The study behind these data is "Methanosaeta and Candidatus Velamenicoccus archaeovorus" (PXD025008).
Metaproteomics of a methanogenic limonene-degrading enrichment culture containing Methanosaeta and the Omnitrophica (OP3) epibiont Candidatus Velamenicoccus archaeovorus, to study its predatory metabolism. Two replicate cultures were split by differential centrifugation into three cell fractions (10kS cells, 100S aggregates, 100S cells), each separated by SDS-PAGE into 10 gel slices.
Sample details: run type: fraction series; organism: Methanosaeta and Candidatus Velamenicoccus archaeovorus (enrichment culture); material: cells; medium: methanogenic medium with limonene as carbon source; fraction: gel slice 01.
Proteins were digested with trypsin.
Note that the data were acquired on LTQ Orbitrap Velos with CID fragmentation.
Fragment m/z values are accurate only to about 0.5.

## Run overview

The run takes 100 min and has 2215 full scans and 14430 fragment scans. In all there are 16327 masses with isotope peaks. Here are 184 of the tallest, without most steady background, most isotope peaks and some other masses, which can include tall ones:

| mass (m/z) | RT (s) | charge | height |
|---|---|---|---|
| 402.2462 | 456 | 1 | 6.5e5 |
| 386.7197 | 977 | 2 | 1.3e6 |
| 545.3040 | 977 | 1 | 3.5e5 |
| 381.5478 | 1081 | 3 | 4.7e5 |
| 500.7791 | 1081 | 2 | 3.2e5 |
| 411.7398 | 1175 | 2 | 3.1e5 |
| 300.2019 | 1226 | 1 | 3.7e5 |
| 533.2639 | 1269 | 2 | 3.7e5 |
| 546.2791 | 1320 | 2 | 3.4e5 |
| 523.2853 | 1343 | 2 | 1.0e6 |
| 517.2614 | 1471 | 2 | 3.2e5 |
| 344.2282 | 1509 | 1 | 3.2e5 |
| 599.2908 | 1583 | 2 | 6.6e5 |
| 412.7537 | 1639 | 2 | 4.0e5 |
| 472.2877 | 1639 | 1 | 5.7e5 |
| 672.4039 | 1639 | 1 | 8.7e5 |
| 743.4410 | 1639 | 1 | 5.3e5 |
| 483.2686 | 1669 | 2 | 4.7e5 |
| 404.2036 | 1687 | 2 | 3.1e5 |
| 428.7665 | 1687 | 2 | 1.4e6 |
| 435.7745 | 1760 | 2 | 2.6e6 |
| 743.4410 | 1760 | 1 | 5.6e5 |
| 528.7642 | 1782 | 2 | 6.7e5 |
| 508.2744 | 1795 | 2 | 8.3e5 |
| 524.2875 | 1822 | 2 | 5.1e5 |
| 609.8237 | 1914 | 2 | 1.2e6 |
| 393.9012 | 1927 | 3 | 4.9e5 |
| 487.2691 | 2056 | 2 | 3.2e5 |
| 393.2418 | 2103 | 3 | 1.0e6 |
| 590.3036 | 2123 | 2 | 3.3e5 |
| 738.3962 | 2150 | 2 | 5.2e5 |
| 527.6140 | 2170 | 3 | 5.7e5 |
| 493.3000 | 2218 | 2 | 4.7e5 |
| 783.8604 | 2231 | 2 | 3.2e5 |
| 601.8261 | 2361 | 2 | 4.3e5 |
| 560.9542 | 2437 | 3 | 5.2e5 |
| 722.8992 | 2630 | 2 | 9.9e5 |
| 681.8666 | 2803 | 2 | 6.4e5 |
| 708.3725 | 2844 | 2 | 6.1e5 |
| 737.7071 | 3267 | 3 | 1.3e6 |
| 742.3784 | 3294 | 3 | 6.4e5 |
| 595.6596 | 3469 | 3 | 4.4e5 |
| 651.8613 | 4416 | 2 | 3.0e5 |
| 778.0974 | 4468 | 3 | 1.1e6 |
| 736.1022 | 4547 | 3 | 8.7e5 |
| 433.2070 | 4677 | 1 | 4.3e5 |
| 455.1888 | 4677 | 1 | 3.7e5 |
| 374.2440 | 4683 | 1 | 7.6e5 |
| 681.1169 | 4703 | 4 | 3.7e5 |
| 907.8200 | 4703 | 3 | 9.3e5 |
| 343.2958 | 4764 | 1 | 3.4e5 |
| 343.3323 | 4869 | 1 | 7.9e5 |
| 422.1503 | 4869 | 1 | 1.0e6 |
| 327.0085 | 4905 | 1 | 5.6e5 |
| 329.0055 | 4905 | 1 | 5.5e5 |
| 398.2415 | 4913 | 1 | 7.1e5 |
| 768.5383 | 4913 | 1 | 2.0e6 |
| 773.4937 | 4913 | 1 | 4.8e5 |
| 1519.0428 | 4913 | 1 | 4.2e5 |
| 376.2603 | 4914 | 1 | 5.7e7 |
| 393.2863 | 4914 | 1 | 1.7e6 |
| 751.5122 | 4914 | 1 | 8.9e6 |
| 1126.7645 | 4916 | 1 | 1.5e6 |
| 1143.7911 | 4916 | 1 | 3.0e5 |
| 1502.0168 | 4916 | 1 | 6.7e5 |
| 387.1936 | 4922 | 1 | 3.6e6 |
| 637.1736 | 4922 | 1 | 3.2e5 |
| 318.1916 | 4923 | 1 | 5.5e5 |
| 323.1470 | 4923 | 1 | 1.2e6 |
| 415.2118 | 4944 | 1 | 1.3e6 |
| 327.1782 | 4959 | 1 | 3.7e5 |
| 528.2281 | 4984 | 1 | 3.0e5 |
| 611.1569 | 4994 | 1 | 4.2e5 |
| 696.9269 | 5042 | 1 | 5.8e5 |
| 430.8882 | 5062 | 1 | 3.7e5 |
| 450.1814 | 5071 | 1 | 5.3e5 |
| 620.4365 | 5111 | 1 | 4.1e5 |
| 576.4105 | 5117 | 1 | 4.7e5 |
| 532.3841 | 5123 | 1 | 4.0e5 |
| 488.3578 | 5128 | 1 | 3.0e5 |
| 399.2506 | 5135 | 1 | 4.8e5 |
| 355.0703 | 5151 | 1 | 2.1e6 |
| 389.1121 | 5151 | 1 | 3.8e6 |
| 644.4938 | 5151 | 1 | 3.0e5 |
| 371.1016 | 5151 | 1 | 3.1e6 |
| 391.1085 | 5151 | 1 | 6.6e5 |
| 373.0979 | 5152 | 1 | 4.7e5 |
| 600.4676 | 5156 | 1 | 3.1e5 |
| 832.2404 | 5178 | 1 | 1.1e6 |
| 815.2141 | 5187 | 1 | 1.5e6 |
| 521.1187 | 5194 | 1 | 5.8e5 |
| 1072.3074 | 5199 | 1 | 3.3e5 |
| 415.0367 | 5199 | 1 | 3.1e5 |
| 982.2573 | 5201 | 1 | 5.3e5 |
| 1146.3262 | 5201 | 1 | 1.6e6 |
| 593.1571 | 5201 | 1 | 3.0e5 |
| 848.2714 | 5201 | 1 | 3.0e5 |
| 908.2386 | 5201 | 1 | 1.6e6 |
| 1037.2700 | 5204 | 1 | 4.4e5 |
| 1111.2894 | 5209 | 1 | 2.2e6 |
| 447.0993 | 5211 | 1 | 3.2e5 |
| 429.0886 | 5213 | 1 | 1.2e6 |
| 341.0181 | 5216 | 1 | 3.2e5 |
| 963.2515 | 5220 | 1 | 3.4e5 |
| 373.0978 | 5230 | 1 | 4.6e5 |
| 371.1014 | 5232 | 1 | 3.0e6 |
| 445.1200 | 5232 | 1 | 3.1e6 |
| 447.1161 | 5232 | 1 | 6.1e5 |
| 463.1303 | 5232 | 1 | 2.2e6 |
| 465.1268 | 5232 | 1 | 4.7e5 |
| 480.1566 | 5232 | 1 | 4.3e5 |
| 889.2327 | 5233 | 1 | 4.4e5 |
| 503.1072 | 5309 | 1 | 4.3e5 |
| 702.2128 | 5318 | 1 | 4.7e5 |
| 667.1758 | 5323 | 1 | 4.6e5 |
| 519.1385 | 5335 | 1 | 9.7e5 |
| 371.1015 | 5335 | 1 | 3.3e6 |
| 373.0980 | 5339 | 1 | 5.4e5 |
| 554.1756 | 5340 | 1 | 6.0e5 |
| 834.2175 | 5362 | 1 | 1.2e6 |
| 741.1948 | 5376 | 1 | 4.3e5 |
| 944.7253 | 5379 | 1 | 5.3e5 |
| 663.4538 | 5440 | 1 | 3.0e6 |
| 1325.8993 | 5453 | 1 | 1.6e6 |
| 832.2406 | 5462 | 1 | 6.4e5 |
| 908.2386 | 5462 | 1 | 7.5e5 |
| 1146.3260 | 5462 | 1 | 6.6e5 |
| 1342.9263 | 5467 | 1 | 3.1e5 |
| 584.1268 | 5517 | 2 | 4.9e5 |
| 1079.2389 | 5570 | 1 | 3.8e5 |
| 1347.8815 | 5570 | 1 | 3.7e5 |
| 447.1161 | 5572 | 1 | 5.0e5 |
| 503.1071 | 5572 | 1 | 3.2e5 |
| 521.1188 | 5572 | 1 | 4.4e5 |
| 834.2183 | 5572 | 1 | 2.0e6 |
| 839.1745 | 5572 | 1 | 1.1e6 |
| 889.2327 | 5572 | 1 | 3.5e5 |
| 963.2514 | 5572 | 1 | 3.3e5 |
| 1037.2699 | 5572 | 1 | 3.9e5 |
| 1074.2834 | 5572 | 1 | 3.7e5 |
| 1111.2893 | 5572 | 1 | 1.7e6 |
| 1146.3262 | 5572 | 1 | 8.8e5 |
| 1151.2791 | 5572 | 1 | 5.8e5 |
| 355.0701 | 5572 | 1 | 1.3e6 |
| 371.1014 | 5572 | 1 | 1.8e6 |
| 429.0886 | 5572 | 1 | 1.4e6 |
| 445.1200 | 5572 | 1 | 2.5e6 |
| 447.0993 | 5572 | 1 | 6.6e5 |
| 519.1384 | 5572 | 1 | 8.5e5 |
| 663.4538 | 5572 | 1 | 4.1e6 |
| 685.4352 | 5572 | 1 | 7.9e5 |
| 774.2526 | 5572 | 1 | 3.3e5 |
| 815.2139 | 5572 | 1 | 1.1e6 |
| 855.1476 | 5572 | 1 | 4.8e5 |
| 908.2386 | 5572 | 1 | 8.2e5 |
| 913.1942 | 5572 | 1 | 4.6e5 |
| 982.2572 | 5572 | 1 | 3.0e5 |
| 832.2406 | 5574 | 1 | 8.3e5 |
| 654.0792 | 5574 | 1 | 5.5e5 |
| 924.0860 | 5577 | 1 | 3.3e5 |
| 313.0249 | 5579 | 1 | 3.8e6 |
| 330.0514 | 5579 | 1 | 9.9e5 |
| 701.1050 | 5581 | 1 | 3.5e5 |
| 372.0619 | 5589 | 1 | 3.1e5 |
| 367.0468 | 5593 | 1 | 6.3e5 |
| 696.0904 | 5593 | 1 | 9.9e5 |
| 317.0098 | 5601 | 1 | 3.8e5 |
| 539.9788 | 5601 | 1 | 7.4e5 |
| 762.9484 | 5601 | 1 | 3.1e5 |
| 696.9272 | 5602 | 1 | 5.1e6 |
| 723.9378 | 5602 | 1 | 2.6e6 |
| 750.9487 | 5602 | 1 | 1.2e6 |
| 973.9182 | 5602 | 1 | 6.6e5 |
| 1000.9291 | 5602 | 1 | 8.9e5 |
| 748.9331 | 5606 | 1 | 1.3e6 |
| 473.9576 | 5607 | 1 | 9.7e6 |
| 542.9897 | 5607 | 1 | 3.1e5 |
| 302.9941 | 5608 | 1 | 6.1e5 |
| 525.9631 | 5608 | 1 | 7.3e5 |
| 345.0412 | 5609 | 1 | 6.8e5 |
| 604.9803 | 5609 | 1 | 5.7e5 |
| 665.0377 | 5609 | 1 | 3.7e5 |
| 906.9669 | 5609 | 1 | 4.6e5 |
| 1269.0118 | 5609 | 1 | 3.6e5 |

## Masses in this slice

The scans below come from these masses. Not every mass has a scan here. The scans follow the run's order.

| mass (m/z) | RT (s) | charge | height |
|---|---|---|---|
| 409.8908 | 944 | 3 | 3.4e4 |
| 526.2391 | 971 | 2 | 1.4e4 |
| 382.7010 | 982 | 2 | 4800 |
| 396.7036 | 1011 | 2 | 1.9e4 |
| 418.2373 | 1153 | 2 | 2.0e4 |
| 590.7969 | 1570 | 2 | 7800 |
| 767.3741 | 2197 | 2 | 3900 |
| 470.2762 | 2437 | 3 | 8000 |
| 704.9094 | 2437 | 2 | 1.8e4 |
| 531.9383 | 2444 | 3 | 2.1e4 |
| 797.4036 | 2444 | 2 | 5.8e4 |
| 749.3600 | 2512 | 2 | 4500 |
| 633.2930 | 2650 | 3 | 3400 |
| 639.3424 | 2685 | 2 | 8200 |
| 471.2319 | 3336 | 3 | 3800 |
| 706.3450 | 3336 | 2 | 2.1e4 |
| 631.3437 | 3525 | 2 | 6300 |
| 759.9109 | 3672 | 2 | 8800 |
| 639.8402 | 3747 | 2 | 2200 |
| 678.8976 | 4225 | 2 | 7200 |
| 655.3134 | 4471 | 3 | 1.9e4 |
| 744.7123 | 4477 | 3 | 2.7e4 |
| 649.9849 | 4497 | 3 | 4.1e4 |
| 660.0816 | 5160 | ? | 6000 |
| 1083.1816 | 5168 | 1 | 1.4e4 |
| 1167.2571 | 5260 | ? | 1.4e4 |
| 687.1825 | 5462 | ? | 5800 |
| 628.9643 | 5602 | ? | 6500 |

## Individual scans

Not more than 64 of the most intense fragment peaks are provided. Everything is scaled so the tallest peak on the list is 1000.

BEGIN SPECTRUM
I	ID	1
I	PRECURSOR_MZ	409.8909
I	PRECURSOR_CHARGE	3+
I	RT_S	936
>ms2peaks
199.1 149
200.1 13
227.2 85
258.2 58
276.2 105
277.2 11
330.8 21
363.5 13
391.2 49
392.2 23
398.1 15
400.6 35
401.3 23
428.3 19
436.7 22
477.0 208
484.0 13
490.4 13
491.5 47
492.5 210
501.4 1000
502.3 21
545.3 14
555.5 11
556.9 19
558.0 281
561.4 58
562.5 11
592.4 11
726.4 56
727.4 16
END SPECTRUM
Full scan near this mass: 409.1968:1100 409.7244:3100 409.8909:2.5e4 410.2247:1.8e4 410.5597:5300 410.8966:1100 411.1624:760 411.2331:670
Candidate: LIEQAKGPDEK [99%]
What each peak is: 199.1 [a2], 227.2 [b2], 258.2 [y2-H2O], 276.2 [y2], 391.2 [y3], 436.7 [y8++], 477.0 [b9++], 492.5 [y9-H2O++], 501.4 [y9++], 558.0 [y10++], 726.4 [y7-H2O], 727.4 [y7-H2O M+1]

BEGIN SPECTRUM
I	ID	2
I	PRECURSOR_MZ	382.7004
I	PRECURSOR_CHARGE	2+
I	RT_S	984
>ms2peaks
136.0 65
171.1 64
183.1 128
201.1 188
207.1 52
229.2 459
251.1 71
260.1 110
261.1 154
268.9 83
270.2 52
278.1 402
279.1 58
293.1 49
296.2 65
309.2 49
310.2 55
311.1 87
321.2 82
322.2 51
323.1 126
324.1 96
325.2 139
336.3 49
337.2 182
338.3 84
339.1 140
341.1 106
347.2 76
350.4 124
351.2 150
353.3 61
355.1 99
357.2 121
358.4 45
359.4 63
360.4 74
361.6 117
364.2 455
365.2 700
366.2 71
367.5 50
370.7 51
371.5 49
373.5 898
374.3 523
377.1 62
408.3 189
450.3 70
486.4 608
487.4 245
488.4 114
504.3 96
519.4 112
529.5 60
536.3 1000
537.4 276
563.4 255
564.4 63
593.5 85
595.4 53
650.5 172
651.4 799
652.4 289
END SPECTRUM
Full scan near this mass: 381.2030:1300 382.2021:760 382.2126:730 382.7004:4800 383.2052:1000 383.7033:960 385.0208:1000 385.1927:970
Candidate: IDQFGGK [85%]
What each peak is: 201.1 [a2], 229.2 [b2], 261.1 [y3], 268.9 [y5++], 339.1 [b3-H2O], 357.2 [b3], 373.5 [p-H2O++], 408.3 [y4], 504.3 [b4], 536.3 [y5], 537.4 [y5 M+1], 651.4 [y6], 652.4 [y6 M+1]

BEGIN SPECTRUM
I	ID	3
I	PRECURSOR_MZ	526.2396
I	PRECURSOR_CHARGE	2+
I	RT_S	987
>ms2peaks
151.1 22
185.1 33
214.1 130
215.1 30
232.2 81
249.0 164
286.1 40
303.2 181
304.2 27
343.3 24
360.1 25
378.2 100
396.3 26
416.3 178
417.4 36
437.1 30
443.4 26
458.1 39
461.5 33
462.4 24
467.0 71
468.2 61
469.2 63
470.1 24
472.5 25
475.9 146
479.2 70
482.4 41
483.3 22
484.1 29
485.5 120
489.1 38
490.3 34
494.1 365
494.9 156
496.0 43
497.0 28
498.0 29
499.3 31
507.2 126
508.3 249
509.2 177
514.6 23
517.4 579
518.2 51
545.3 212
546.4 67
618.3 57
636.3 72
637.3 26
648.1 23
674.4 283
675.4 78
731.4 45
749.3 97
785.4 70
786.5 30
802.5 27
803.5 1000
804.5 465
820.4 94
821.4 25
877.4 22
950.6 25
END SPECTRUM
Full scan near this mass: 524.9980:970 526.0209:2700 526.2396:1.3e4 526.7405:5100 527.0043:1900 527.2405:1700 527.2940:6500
Candidate: TM(ox)EEEIAGR [99%]
What each peak is: 214.1 [y2-H2O], 232.2 [y2], 249.0 [b2], 303.2 [y3], 360.1 [b3-H2O], 378.2 [b3], 416.3 [y4], 417.4 [y4 M+1], 475.9 [y8++], 479.2 [a4], 507.2 [b4], 517.4 [p-H2O++], 545.3 [y5], 546.4 [y5 M+1], 618.3 [b5-H2O], 636.3 [b5], 637.3 [b5 M+1], 674.4 [y6], 675.4 [y6 M+1], 731.4 [b6-H2O], 749.3 [b6], 785.4 [y7-H2O], 803.5 [y7], 804.5 [y7 M+1], 820.4 [b7], 821.4 [b7 M+1], 877.4 [b8], 950.6 [y8]

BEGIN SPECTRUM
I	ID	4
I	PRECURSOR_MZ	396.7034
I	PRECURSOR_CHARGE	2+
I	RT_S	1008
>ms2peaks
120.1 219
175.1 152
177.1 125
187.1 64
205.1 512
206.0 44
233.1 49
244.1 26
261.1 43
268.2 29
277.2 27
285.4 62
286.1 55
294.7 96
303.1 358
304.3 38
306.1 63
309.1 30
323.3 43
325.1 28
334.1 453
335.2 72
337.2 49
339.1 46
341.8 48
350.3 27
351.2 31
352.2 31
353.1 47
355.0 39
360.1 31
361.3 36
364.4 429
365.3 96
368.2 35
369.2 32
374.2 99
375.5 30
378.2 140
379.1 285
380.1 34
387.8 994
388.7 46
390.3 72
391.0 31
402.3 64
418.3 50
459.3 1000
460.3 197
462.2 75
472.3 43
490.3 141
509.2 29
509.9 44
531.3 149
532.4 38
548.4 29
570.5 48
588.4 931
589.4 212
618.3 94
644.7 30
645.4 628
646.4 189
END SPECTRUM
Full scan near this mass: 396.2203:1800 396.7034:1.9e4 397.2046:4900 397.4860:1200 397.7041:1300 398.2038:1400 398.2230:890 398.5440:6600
Candidate: FGEGVQR [99%]
What each peak is: 175.1 [y1], 177.1 [a2], 187.1 [b2-H2O], 205.1 [b2], 294.7 [y5++], 303.1 [y2], 306.1 [a3], 334.1 [b3], 387.8 [p-H2O++], 402.3 [y3], 459.3 [y4], 460.3 [y4 M+1], 472.3 [b5-H2O], 490.3 [b5], 588.4 [y5], 589.4 [y5 M+1], 618.3 [b6], 645.4 [y6], 646.4 [y6 M+1]

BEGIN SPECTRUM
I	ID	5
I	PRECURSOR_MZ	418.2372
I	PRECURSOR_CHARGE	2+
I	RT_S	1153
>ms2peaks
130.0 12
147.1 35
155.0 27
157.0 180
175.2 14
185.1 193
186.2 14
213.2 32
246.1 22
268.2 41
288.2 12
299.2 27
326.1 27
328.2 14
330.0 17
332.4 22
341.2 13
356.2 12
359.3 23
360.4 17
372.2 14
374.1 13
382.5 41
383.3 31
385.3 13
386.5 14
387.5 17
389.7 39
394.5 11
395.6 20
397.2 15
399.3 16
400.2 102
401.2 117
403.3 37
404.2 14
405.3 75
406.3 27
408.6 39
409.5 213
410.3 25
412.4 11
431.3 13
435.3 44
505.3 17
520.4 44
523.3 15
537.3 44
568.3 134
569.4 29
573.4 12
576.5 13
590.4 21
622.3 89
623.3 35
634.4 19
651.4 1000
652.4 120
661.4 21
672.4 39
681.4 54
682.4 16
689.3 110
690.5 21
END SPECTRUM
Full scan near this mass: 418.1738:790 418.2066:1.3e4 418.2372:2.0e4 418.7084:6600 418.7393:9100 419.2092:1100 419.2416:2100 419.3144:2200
Candidate: AINQYVK [99%]
What each peak is: 147.1 [y1], 157.0 [a2], 185.1 [b2], 246.1 [y2], 299.2 [b3], 409.5 [p-H2O++], 520.4 [y4-NH3], 537.3 [y4], 590.4 [b5], 651.4 [y5], 652.4 [y5 M+1], 661.4 [a6], 672.4 [b6-NH3], 689.3 [b6], 690.5 [b6 M+1]

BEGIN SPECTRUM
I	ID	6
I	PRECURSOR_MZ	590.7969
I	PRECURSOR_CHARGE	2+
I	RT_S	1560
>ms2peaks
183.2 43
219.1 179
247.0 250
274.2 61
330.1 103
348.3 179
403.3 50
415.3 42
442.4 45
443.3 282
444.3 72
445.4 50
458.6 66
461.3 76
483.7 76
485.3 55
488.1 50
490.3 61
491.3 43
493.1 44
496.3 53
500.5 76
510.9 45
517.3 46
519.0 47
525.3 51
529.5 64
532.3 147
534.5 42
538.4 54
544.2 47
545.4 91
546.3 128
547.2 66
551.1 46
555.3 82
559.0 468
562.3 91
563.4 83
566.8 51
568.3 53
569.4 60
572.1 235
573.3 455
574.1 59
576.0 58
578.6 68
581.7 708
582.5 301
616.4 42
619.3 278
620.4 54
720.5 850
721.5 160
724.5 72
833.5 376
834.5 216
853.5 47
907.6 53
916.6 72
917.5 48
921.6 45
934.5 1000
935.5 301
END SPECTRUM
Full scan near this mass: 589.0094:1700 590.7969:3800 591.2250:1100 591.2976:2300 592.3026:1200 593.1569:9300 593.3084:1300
Candidate: M(ox)VTITSEEVR [99%]
What each peak is: 219.1 [a2], 247.0 [b2], 274.2 [y2], 330.1 [b3-H2O], 348.3 [b3], 403.3 [y3], 443.3 [b4-H2O], 461.3 [b4], 517.3 [y9++], 532.3 [y4], 544.2 [b5-H2O], 545.4 [b5-NH3], 562.3 [b5], 581.7 [p-H2O++], 619.3 [y5], 620.4 [y5 M+1], 720.5 [y6], 721.5 [y6 M+1], 833.5 [y7], 834.5 [y7 M+1], 907.6 [b8], 934.5 [y8], 935.5 [y8 M+1]

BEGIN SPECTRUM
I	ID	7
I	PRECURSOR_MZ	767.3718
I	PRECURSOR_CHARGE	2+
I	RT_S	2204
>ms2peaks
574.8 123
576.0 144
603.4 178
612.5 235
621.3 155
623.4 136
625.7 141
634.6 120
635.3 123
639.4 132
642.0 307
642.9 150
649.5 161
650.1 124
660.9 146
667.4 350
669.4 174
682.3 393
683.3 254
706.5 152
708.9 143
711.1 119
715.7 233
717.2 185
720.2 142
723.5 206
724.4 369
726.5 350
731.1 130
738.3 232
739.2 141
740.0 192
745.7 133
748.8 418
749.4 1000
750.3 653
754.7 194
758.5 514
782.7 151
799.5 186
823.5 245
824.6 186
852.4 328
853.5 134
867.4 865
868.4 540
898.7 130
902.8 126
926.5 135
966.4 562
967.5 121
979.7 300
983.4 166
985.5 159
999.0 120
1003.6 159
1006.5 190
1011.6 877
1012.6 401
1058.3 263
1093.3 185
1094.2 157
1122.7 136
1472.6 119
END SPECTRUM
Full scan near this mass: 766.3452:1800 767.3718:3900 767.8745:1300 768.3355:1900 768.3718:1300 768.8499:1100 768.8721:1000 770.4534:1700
Candidate: FYTGVVGQPM(ox)YQK [98%]
What each peak is: 612.5 [y11++], 667.4 [b6], 682.3 [y5], 724.4 [b7], 758.5 [p-H2O++], 852.4 [b8], 853.5 [b8 M+1], 867.4 [y7], 868.4 [y7 M+1], 966.4 [y8], 967.5 [y8 M+1], 1122.7 [y10]

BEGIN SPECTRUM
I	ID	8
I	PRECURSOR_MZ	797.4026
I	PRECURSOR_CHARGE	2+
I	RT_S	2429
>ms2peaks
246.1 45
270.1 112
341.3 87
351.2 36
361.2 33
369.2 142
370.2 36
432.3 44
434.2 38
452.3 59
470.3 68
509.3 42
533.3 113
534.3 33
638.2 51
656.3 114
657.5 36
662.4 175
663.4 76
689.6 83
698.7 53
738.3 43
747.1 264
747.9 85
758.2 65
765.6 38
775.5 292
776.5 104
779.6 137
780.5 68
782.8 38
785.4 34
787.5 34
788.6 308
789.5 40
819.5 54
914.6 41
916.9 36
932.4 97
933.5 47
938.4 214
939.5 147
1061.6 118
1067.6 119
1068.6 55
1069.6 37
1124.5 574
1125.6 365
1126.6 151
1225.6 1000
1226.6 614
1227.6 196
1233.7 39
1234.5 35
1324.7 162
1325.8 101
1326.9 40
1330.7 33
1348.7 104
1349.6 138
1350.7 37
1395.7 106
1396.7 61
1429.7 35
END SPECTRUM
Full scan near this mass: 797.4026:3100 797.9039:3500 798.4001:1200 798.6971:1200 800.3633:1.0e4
Candidate: TPAVTGEYLETADVK [99%]
What each peak is: 246.1 [y2], 270.1 [b3], 341.3 [a4], 351.2 [b4-H2O], 361.2 [y3], 369.2 [b4], 370.2 [b4 M+1], 432.3 [y4], 452.3 [b5-H2O], 470.3 [b5], 509.3 [b6-H2O], 533.3 [y5], 638.2 [b7-H2O], 656.3 [b7], 662.4 [y6], 663.4 [y6 M+1], 747.1 [y14++], 775.5 [y7], 776.5 [y7 M+1], 788.6 [p-H2O++], 819.5 [b8], 914.6 [b9-H2O], 932.4 [b9], 933.5 [b9 M+1], 938.4 [y8], 939.5 [y8 M+1], 1061.6 [b10], 1067.6 [y9], 1068.6 [y9 M+1], 1124.5 [y10], 1125.6 [y10 M+1], 1225.6 [y11], 1226.6 [y11 M+1], 1233.7 [b12], 1234.5 [b12 M+1], 1324.7 [y12], 1325.8 [y12 M+1], 1330.7 [b13-H2O], 1348.7 [b13], 1395.7 [y13], 1396.7 [y13 M+1], 1429.7 [b14-H2O]

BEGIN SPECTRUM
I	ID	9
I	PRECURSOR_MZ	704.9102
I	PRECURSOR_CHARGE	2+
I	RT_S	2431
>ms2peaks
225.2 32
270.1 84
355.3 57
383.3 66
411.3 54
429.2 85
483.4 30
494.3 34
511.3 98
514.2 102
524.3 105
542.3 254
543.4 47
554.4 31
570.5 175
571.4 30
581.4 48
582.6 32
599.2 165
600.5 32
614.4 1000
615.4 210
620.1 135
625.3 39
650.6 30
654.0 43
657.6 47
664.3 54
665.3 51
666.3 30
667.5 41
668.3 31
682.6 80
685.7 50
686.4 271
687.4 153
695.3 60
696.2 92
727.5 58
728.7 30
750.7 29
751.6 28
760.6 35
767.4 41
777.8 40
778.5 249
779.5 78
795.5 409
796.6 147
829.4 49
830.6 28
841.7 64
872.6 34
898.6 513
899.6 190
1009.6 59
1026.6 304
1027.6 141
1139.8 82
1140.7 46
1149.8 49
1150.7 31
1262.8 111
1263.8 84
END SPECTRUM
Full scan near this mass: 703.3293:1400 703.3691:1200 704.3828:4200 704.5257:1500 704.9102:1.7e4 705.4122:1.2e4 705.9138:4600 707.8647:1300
Candidate: VAVIQGNIPQEIK [99%]
What each peak is: 270.1 [b3], 355.3 [a4], 383.3 [b4], 483.4 [a5], 494.3 [b5-NH3], 511.3 [b5], 514.2 [y9++], 570.5 [y10++], 614.4 [y5], 615.4 [y5 M+1], 620.1 [y11++], 696.2 [p-H2O++], 727.5 [y6], 728.7 [y6 M+1], 767.4 [a8], 778.5 [b8-NH3], 779.5 [b8-NH3 M+1], 795.5 [b8], 796.6 [b8 M+1], 898.6 [y8], 899.6 [y8 M+1], 1009.6 [y9-NH3], 1026.6 [y9], 1027.6 [y9 M+1], 1139.8 [y10], 1140.7 [y10 M+1], 1262.8 [b12], 1263.8 [b12 M+1]

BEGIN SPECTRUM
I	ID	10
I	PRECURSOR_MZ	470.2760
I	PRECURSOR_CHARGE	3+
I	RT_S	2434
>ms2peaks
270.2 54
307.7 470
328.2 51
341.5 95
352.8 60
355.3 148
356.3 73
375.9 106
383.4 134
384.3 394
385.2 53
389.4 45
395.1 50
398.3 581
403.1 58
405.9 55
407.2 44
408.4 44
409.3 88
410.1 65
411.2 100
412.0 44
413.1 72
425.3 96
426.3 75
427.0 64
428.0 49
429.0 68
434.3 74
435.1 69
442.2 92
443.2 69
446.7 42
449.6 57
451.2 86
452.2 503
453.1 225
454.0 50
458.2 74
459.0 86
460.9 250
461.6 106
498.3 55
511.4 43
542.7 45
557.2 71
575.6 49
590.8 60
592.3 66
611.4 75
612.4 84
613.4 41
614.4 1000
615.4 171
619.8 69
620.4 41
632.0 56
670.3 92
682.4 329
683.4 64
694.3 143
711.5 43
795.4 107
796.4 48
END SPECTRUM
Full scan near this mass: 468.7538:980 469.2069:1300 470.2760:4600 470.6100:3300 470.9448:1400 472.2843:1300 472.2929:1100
Same neutral mass as scan 9, in a different charge state and at about the same time. Shared peaks include that scan's b3, b4, b8 and y5.
Candidate: VAVIQGNIPQEIK [99%]
What each peak is: 270.2 [b3], 307.7 [y5++], 355.3 [y6-H2O++ or a4], 383.4 [b4], 398.3 [b8++], 614.4 [y5], 615.4 [y5 M+1], 682.4 [b7], 683.4 [b7 M+1], 795.4 [b8], 796.4 [b8 M+1]

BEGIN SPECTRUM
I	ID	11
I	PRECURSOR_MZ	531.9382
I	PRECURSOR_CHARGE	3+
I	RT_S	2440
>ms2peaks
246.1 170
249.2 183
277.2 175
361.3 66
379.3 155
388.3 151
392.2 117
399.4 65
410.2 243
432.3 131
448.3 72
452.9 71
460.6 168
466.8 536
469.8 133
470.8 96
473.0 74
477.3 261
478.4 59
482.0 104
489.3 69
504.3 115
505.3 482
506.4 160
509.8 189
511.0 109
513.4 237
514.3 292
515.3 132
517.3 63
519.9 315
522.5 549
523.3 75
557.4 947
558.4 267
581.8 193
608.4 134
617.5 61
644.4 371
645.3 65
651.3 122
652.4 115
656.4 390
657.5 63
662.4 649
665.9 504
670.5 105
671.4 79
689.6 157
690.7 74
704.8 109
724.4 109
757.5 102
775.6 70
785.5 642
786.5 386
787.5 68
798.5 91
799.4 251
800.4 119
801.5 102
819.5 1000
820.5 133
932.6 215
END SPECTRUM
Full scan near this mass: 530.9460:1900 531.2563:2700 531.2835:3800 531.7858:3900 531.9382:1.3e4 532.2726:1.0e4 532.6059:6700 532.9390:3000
The same neutral mass as scan 8, in a different charge state and at about the same time. Shared peaks include that scan's b7, b8, b9, y2, y3, y4, y6 and y7.
Candidate: TPAVTGEYLETADVK [99%]
What each peak is: 246.1 [y2], 361.3 [y3], 388.3 [y7++], 410.2 [b8++], 432.3 [y4], 466.8 [b9++], 469.8 [y8++], 522.5 [b10-H2O++], 581.8 [b11++], 608.4 [b12-H2O++], 617.5 [b12++], 644.4 [y6-H2O], 656.4 [b7], 657.5 [b7 M+1], 662.4 [y6], 665.9 [b13-H2O++], 724.4 [b14++], 757.5 [y7-H2O], 775.6 [y7], 819.5 [b8], 820.5 [b8 M+1], 932.6 [b9]

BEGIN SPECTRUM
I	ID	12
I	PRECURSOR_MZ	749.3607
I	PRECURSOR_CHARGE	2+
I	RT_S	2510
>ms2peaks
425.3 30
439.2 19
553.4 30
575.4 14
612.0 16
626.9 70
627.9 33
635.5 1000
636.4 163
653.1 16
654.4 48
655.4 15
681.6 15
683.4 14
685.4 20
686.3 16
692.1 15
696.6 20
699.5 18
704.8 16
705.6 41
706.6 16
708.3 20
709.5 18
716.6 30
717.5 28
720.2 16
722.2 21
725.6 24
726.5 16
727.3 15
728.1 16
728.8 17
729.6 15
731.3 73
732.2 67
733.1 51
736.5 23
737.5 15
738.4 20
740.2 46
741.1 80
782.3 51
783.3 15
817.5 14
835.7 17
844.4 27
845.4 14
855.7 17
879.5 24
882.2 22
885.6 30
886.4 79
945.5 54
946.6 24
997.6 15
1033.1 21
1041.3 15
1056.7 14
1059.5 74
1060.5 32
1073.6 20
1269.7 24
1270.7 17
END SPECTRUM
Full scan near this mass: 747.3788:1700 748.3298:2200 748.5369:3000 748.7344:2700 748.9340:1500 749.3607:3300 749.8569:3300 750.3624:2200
Candidate: DLPLNYQTQM(ox)MK [45%]; or DLPLNYQTQMM(ox)K [45%]
What each peak is (top candidate): 425.3 [y3], 635.5 [y10++], 654.4 [y5], 655.4 [y5 M+1], 716.6 [b6], 844.4 [b7], 845.4 [b7 M+1], 1059.5 [y8], 1060.5 [y8 M+1], 1269.7 [y10], 1270.7 [y10 M+1]

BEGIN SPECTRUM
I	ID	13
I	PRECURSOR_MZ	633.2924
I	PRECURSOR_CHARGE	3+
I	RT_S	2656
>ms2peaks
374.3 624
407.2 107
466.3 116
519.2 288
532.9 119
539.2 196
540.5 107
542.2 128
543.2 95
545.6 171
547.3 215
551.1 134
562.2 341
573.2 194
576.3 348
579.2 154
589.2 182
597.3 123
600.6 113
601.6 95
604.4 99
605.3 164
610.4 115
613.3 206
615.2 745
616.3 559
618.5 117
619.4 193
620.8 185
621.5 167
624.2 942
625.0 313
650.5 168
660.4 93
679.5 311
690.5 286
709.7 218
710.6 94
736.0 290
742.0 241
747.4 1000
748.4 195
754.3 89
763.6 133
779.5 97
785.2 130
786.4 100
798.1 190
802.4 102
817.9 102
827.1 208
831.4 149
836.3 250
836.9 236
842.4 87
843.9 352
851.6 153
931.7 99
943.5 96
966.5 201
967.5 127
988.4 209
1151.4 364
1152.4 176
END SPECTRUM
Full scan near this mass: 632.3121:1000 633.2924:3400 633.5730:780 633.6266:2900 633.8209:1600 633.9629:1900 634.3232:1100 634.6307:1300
Candidate: LEEM(ox)PGEEGYPAYLGAR [99%]
What each peak is: 374.3 [y7++], 466.3 [b8++], 519.2 [b4], 576.3 [b10++], 579.2 [y5], 613.3 [y11++], 660.4 [b12++], 690.5 [y13++], 742.0 [b13++], 747.4 [y7], 748.4 [y7 M+1], 802.4 [b7], 827.1 [b15++], 988.4 [b9], 1151.4 [b10], 1152.4 [b10 M+1]

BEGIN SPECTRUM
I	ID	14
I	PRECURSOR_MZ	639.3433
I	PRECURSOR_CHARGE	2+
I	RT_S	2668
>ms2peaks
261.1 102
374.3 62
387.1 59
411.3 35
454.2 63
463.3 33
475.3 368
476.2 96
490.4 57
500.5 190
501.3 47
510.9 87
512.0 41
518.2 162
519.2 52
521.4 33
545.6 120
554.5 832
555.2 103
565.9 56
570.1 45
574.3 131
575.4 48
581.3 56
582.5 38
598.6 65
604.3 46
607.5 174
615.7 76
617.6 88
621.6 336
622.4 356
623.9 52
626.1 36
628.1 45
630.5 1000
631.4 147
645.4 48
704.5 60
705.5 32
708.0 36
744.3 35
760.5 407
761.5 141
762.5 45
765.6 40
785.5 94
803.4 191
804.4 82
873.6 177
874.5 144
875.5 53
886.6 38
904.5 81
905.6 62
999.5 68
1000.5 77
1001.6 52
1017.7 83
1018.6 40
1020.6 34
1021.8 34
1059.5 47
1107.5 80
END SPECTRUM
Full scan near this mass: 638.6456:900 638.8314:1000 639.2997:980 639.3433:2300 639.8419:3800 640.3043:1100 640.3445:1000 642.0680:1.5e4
Candidate: GLSM(ox)LDAVTIGGK [99%]
What each peak is: 261.1 [y3], 374.3 [y4], 387.1 [b4-H2O], 475.3 [y5], 476.2 [y5 M+1], 510.9 [y10++], 518.2 [b5], 519.2 [b5 M+1], 554.5 [y11++], 574.3 [y6], 575.4 [y6 M+1], 630.5 [p-H2O++], 645.4 [y7], 760.5 [y8], 761.5 [y8 M+1], 803.4 [b8], 804.4 [b8 M+1], 873.6 [y9], 904.5 [b9], 999.5 [b10-H2O], 1017.7 [b10], 1018.6 [b10 M+1], 1020.6 [y10], 1107.5 [y11]

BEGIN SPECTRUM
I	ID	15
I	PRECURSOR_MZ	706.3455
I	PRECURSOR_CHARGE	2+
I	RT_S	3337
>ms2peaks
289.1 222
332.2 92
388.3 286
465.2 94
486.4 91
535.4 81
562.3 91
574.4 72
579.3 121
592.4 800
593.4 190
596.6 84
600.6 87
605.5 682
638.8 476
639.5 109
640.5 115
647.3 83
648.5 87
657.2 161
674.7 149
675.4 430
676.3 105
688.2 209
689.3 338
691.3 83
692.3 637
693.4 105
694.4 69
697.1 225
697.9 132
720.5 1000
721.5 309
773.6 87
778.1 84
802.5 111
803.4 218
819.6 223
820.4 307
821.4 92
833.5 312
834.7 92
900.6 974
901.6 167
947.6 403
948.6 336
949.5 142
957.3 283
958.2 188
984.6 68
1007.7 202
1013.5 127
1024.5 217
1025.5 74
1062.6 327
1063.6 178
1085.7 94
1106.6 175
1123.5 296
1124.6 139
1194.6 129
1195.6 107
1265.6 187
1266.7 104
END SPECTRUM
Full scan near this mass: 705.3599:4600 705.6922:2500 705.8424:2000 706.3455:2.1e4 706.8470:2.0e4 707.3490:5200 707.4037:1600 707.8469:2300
Candidate: DSFDNIQGFVAAK [99%]
What each peak is: 289.1 [y3], 332.2 [b3-H2O], 388.3 [y4], 465.2 [b4], 535.4 [y5], 562.3 [b5-NH3], 574.4 [y6-H2O], 579.3 [b5], 592.4 [y6], 593.4 [y6 M+1], 605.5 [y11++], 675.4 [b6-NH3], 676.3 [b6-NH3 M+1], 692.3 [b6], 693.4 [b6 M+1], 720.5 [y7], 721.5 [y7 M+1], 802.5 [b7-H2O], 803.4 [b7-NH3], 820.4 [b7], 821.4 [b7 M+1], 833.5 [y8], 834.7 [y8 M+1], 947.6 [y9], 1024.5 [b9], 1025.5 [b9 M+1], 1062.6 [y10], 1063.6 [y10 M+1], 1106.6 [b10-NH3], 1123.5 [b10], 1124.6 [b10 M+1], 1194.6 [b11], 1195.6 [b11 M+1], 1265.6 [b12], 1266.7 [b12 M+1]

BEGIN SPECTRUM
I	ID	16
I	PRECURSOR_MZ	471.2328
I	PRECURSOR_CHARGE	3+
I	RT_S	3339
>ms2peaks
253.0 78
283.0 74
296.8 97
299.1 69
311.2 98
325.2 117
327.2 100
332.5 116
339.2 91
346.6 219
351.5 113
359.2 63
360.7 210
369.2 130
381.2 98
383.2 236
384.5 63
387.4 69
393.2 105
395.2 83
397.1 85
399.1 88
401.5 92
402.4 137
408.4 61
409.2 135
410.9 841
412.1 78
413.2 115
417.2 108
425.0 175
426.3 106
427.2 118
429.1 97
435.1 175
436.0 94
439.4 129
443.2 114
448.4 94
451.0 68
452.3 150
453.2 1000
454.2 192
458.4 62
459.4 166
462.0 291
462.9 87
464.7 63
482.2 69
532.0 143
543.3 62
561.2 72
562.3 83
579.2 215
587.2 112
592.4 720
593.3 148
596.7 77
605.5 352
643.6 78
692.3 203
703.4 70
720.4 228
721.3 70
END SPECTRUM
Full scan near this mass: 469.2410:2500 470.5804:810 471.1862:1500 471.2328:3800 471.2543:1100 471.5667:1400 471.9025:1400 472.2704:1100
The same neutral mass as scan 15, at another charge and at about the same time. Recurring here: scan 15's b5, b6, y6, y7 and y11++.
Candidate: DSFDNIQGFVAAK [99%]
What each peak is: 296.8 [y6++], 346.6 [b6++], 360.7 [y7++], 410.9 [b7++], 417.2 [y8++], 439.4 [b8++], 532.0 [y10++], 561.2 [b5-H2O], 562.3 [b10++ or b5-NH3], 579.2 [b5], 592.4 [y6], 593.3 [y6 M+1], 605.5 [y11++], 692.3 [b6], 720.4 [y7], 721.3 [y7 M+1]

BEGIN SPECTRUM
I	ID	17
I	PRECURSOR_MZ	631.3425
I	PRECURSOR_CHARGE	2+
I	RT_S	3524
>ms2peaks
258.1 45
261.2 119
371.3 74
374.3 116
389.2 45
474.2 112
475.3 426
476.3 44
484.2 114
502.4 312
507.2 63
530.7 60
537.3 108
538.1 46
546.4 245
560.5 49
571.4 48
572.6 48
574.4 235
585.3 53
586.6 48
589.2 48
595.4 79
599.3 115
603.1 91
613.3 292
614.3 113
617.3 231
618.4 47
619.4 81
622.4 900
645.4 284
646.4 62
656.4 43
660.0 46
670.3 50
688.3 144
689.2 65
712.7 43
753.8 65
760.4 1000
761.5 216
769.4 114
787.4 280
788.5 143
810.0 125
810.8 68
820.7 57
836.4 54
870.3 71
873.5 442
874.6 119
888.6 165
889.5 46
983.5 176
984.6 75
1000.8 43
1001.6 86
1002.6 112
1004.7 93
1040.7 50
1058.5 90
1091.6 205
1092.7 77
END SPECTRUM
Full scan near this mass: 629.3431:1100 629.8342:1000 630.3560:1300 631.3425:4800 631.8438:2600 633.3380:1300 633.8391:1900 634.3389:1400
Compared with scan 14, this peptide measures about 16.00 Da lighter. The peaks in common include scan 14's y3, y4, y5, y6, y7, y8 and y9. Shifted by that mass: that scan's b5 to 502.4, b8 to 787.4, b10 to 1001.6, y10 to 1004.7, y11 to 1091.6.
Candidate: GLSMLDAVTIGGK [99%]
What each peak is: 258.1 [b3], 261.2 [y3], 371.3 [b4-H2O], 374.3 [y4], 389.2 [b4], 474.2 [a5], 475.3 [y5], 476.3 [y5 M+1], 484.2 [b5-H2O], 502.4 [b5], 546.4 [y11++], 574.4 [y6], 599.3 [b6-H2O], 603.1 [y12++], 617.3 [b6], 618.4 [b6 M+1], 622.4 [p-H2O++], 645.4 [y7], 646.4 [y7 M+1], 670.3 [b7-H2O], 688.3 [b7], 689.2 [b7 M+1], 760.4 [y8], 761.5 [y8 M+1], 769.4 [b8-H2O], 787.4 [b8], 788.5 [b8 M+1], 873.5 [y9], 874.6 [y9 M+1], 983.5 [b10-H2O], 984.6 [b10-H2O M+1], 1001.6 [b10], 1004.7 [y10], 1040.7 [b11-H2O], 1058.5 [b11], 1091.6 [y11], 1092.7 [y11 M+1]

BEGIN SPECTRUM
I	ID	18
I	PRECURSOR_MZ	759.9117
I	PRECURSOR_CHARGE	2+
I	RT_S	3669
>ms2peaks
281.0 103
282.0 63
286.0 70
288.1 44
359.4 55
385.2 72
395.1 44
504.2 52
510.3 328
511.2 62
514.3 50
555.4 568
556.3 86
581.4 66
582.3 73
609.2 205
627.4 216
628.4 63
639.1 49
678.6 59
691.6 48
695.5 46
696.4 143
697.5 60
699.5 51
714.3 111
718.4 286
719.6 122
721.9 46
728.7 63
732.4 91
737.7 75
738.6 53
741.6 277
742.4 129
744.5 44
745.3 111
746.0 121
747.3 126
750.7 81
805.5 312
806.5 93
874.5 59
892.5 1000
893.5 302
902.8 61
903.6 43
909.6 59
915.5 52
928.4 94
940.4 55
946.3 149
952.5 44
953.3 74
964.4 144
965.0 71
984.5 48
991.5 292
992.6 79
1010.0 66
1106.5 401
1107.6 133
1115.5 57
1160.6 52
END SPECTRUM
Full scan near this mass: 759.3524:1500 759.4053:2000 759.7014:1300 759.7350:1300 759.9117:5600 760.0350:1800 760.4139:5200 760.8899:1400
Candidate: ELGLDVSSYPVALR [99%]
What each peak is: 288.1 [y2], 359.4 [y3], 385.2 [a4], 510.3 [b5-H2O], 555.4 [y5], 556.3 [y5 M+1], 609.2 [b6-H2O], 627.4 [b6], 628.4 [b6 M+1], 695.5 [y13++], 696.4 [b7-H2O], 697.5 [b7-H2O M+1], 714.3 [b7], 718.4 [y6], 719.6 [y6 M+1], 750.7 [p-H2O++], 805.5 [y7], 806.5 [y7 M+1], 874.5 [y8-H2O], 892.5 [y8], 893.5 [y8 M+1], 964.4 [b9], 991.5 [y9], 992.6 [y9 M+1], 1106.5 [y10], 1107.6 [y10 M+1], 1160.6 [b11]

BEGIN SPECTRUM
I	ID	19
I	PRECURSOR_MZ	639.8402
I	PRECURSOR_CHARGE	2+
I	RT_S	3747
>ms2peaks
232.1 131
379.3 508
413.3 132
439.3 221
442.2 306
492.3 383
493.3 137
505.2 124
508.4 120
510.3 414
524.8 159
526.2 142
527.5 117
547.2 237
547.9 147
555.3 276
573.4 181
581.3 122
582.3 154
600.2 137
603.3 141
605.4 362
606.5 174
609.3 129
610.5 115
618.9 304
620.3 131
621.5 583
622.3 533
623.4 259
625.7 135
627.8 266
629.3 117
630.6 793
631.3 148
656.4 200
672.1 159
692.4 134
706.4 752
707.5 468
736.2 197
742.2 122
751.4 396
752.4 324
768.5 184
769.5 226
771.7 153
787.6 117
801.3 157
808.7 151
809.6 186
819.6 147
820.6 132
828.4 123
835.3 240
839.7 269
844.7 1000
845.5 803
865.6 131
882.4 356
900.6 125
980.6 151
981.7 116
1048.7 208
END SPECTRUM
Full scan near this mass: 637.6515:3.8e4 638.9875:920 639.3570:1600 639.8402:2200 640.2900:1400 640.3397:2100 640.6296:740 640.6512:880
Candidate: ETGGDITLLFGR [90%]
What each peak is: 232.1 [y2], 379.3 [y3], 442.2 [b5-H2O], 492.3 [y4], 493.3 [y4 M+1], 555.3 [b6-H2O], 573.4 [b6], 605.4 [y5], 606.5 [y5 M+1], 630.6 [p-H2O++], 656.4 [b7-H2O], 706.4 [y6], 787.6 [b8], 819.6 [y7], 882.4 [b9-H2O], 900.6 [b9], 1048.7 [y10]

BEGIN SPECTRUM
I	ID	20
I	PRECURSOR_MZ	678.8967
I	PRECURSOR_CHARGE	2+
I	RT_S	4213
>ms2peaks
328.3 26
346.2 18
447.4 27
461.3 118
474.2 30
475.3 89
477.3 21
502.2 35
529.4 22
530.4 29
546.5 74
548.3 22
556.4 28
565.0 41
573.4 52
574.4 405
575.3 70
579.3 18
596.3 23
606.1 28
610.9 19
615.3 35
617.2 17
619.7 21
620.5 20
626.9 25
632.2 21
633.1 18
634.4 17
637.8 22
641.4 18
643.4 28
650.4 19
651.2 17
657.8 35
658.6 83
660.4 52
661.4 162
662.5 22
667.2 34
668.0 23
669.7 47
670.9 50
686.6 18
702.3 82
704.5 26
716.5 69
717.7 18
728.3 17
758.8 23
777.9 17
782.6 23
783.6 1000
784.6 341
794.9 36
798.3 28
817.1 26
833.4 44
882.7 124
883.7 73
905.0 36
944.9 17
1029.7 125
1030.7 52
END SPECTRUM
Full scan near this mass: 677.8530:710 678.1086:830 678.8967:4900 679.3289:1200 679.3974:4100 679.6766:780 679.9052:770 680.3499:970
Candidate: IDVFVPIVEAVR [99%]
What each peak is: 447.4 [a4], 475.3 [b4], 546.5 [a5], 565.0 [y10++], 573.4 [y5], 574.4 [b5], 575.3 [b5 M+1], 643.4 [a6], 783.6 [y7], 882.7 [y8], 883.7 [b8], 1029.7 [y9], 1030.7 [y9 M+1]

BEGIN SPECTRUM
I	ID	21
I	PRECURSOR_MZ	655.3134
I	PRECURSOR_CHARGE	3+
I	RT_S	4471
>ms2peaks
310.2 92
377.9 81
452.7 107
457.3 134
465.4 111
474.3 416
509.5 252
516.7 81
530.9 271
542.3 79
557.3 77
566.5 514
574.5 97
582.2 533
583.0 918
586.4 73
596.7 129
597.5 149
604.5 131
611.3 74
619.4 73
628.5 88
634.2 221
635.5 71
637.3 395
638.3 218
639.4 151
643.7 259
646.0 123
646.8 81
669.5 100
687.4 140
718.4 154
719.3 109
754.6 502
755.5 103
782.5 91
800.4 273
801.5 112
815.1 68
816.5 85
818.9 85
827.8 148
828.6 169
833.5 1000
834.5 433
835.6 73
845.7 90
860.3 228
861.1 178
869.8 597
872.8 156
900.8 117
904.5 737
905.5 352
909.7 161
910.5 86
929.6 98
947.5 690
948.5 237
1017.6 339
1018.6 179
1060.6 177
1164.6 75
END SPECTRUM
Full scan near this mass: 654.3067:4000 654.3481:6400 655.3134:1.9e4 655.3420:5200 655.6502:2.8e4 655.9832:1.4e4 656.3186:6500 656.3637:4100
Candidate: IIDDETLM(ox)IADNFFYK [99%]
What each peak is: 310.2 [y2], 457.3 [y3 or b4], 465.4 [b8-H2O++], 474.3 [b8++], 509.5 [y8++], 530.9 [b9++], 557.3 [b10-H2O++], 566.5 [b10++], 583.0 [y9++], 604.5 [y4], 669.5 [b6-H2O], 687.4 [b6], 718.4 [y5], 754.6 [y12++ or b13++], 782.5 [b7-H2O], 800.4 [b7], 801.5 [b7 M+1], 833.5 [y6], 834.5 [y6 M+1], 869.8 [y14++], 904.5 [y7], 905.5 [y7 M+1], 909.7 [b15++], 947.5 [b8], 948.5 [b8 M+1], 1017.6 [y8], 1018.6 [y8 M+1], 1060.6 [b9], 1164.6 [y9]

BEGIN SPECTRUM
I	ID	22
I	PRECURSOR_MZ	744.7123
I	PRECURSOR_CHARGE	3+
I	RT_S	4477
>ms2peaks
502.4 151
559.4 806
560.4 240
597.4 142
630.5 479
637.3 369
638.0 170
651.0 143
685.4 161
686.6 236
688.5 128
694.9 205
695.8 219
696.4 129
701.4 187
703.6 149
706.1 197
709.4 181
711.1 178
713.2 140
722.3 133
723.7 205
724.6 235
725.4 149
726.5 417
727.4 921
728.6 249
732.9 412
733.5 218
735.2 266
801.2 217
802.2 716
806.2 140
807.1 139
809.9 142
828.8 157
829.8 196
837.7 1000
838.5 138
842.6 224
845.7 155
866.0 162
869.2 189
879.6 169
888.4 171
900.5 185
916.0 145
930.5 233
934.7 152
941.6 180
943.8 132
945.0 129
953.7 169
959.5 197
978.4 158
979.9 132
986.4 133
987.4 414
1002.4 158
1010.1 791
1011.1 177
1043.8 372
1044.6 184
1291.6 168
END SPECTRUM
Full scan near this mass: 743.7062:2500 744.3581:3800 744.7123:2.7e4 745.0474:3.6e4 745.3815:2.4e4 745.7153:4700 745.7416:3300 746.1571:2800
Candidate: TQDDEVGDGTTTAVVIAGELLK [90%]
What each peak is: 502.4 [y4], 559.4 [y5], 630.5 [y6], 637.3 [b13-H2O++], 688.5 [b6], 695.8 [b14++], 727.4 [b7-H2O], 728.6 [b7-H2O M+1], 802.2 [b16++], 837.7 [b17++], 842.6 [y8], 866.0 [b18++], 930.5 [b19++], 941.6 [y9], 987.4 [b20++], 1002.4 [y20++], 1043.8 [b21++], 1291.6 [b13]

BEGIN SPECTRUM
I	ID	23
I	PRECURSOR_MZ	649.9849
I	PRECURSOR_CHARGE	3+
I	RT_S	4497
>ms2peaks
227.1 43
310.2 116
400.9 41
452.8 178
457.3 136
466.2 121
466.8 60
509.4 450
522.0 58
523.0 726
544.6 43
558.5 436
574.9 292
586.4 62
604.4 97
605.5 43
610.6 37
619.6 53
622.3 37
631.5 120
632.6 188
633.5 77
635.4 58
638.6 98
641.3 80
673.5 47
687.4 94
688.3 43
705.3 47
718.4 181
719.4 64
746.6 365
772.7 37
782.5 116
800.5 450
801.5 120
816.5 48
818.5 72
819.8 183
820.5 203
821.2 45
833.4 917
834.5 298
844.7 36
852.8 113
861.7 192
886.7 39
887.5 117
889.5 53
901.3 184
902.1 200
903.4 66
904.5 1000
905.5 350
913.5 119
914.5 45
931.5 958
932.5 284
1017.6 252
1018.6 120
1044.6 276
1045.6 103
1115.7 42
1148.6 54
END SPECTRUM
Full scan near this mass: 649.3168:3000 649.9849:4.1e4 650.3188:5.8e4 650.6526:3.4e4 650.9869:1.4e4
Relative to scan 21, the neutral mass is about 15.99 Da lighter. Shared peaks include that scan's b7, y2, y4, y5, y6, y7, y8 and y8++. Shifted by that mass, divided by the ion's charge: scan 21's b8 to 931.5, b8++ to 466.2, b9 to 1044.6, b9++ to 523.0, b10++ to 558.5.
Candidate: IIDDETLMIADNFFYK [99%]
What each peak is: 227.1 [b2], 310.2 [y2], 452.8 [y7++], 457.3 [y3 or b4], 466.2 [b8++], 509.4 [y8++], 523.0 [b9++], 558.5 [b10++], 574.9 [y9++], 604.4 [y4], 605.5 [y4 M+1], 622.3 [y10-H2O++], 631.5 [y10++], 687.4 [b6], 688.3 [b6 M+1], 718.4 [y5], 719.4 [y5 M+1], 746.6 [y12++ or b13++], 782.5 [b7-H2O], 800.5 [b7], 801.5 [b7 M+1], 819.8 [b14++], 833.4 [y6], 834.5 [y6 M+1], 861.7 [y14++], 901.3 [b15++], 904.5 [y7], 905.5 [y7 M+1], 913.5 [b8-H2O], 914.5 [b8-H2O M+1], 931.5 [b8], 932.5 [b8 M+1], 1017.6 [y8], 1018.6 [y8 M+1], 1044.6 [b9], 1045.6 [b9 M+1], 1115.7 [b10], 1148.6 [y9]

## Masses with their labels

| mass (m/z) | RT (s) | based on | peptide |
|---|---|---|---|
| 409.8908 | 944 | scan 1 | LIEQAKGPDEK |
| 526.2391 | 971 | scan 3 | TM(ox)EEEIAGR |
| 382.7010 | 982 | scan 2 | IDQFGGK |
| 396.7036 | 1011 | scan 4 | FGEGVQR |
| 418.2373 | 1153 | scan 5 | AINQYVK |
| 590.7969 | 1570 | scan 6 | M(ox)VTITSEEVR |
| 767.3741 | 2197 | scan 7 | FYTGVVGQPM(ox)YQK |
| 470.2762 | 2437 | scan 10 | VAVIQGNIPQEIK |
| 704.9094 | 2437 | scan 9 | VAVIQGNIPQEIK |
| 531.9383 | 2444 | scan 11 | TPAVTGEYLETADVK |
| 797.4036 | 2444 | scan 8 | TPAVTGEYLETADVK |
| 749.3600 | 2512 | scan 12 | DLPLNYQTQM(ox)MK (site uncertain) |
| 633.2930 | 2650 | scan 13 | LEEM(ox)PGEEGYPAYLGAR |
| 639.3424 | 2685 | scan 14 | GLSM(ox)LDAVTIGGK |
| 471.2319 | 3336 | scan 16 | DSFDNIQGFVAAK |
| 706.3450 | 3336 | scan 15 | DSFDNIQGFVAAK |
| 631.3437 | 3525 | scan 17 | GLSMLDAVTIGGK |
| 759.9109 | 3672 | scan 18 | ELGLDVSSYPVALR |
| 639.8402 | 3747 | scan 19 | ETGGDITLLFGR |
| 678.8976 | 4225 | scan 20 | IDVFVPIVEAVR |
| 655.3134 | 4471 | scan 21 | IIDDETLM(ox)IADNFFYK |
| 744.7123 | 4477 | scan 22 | TQDDEVGDGTTTAVVIAGELLK |
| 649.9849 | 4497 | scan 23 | IIDDETLMIADNFFYK |
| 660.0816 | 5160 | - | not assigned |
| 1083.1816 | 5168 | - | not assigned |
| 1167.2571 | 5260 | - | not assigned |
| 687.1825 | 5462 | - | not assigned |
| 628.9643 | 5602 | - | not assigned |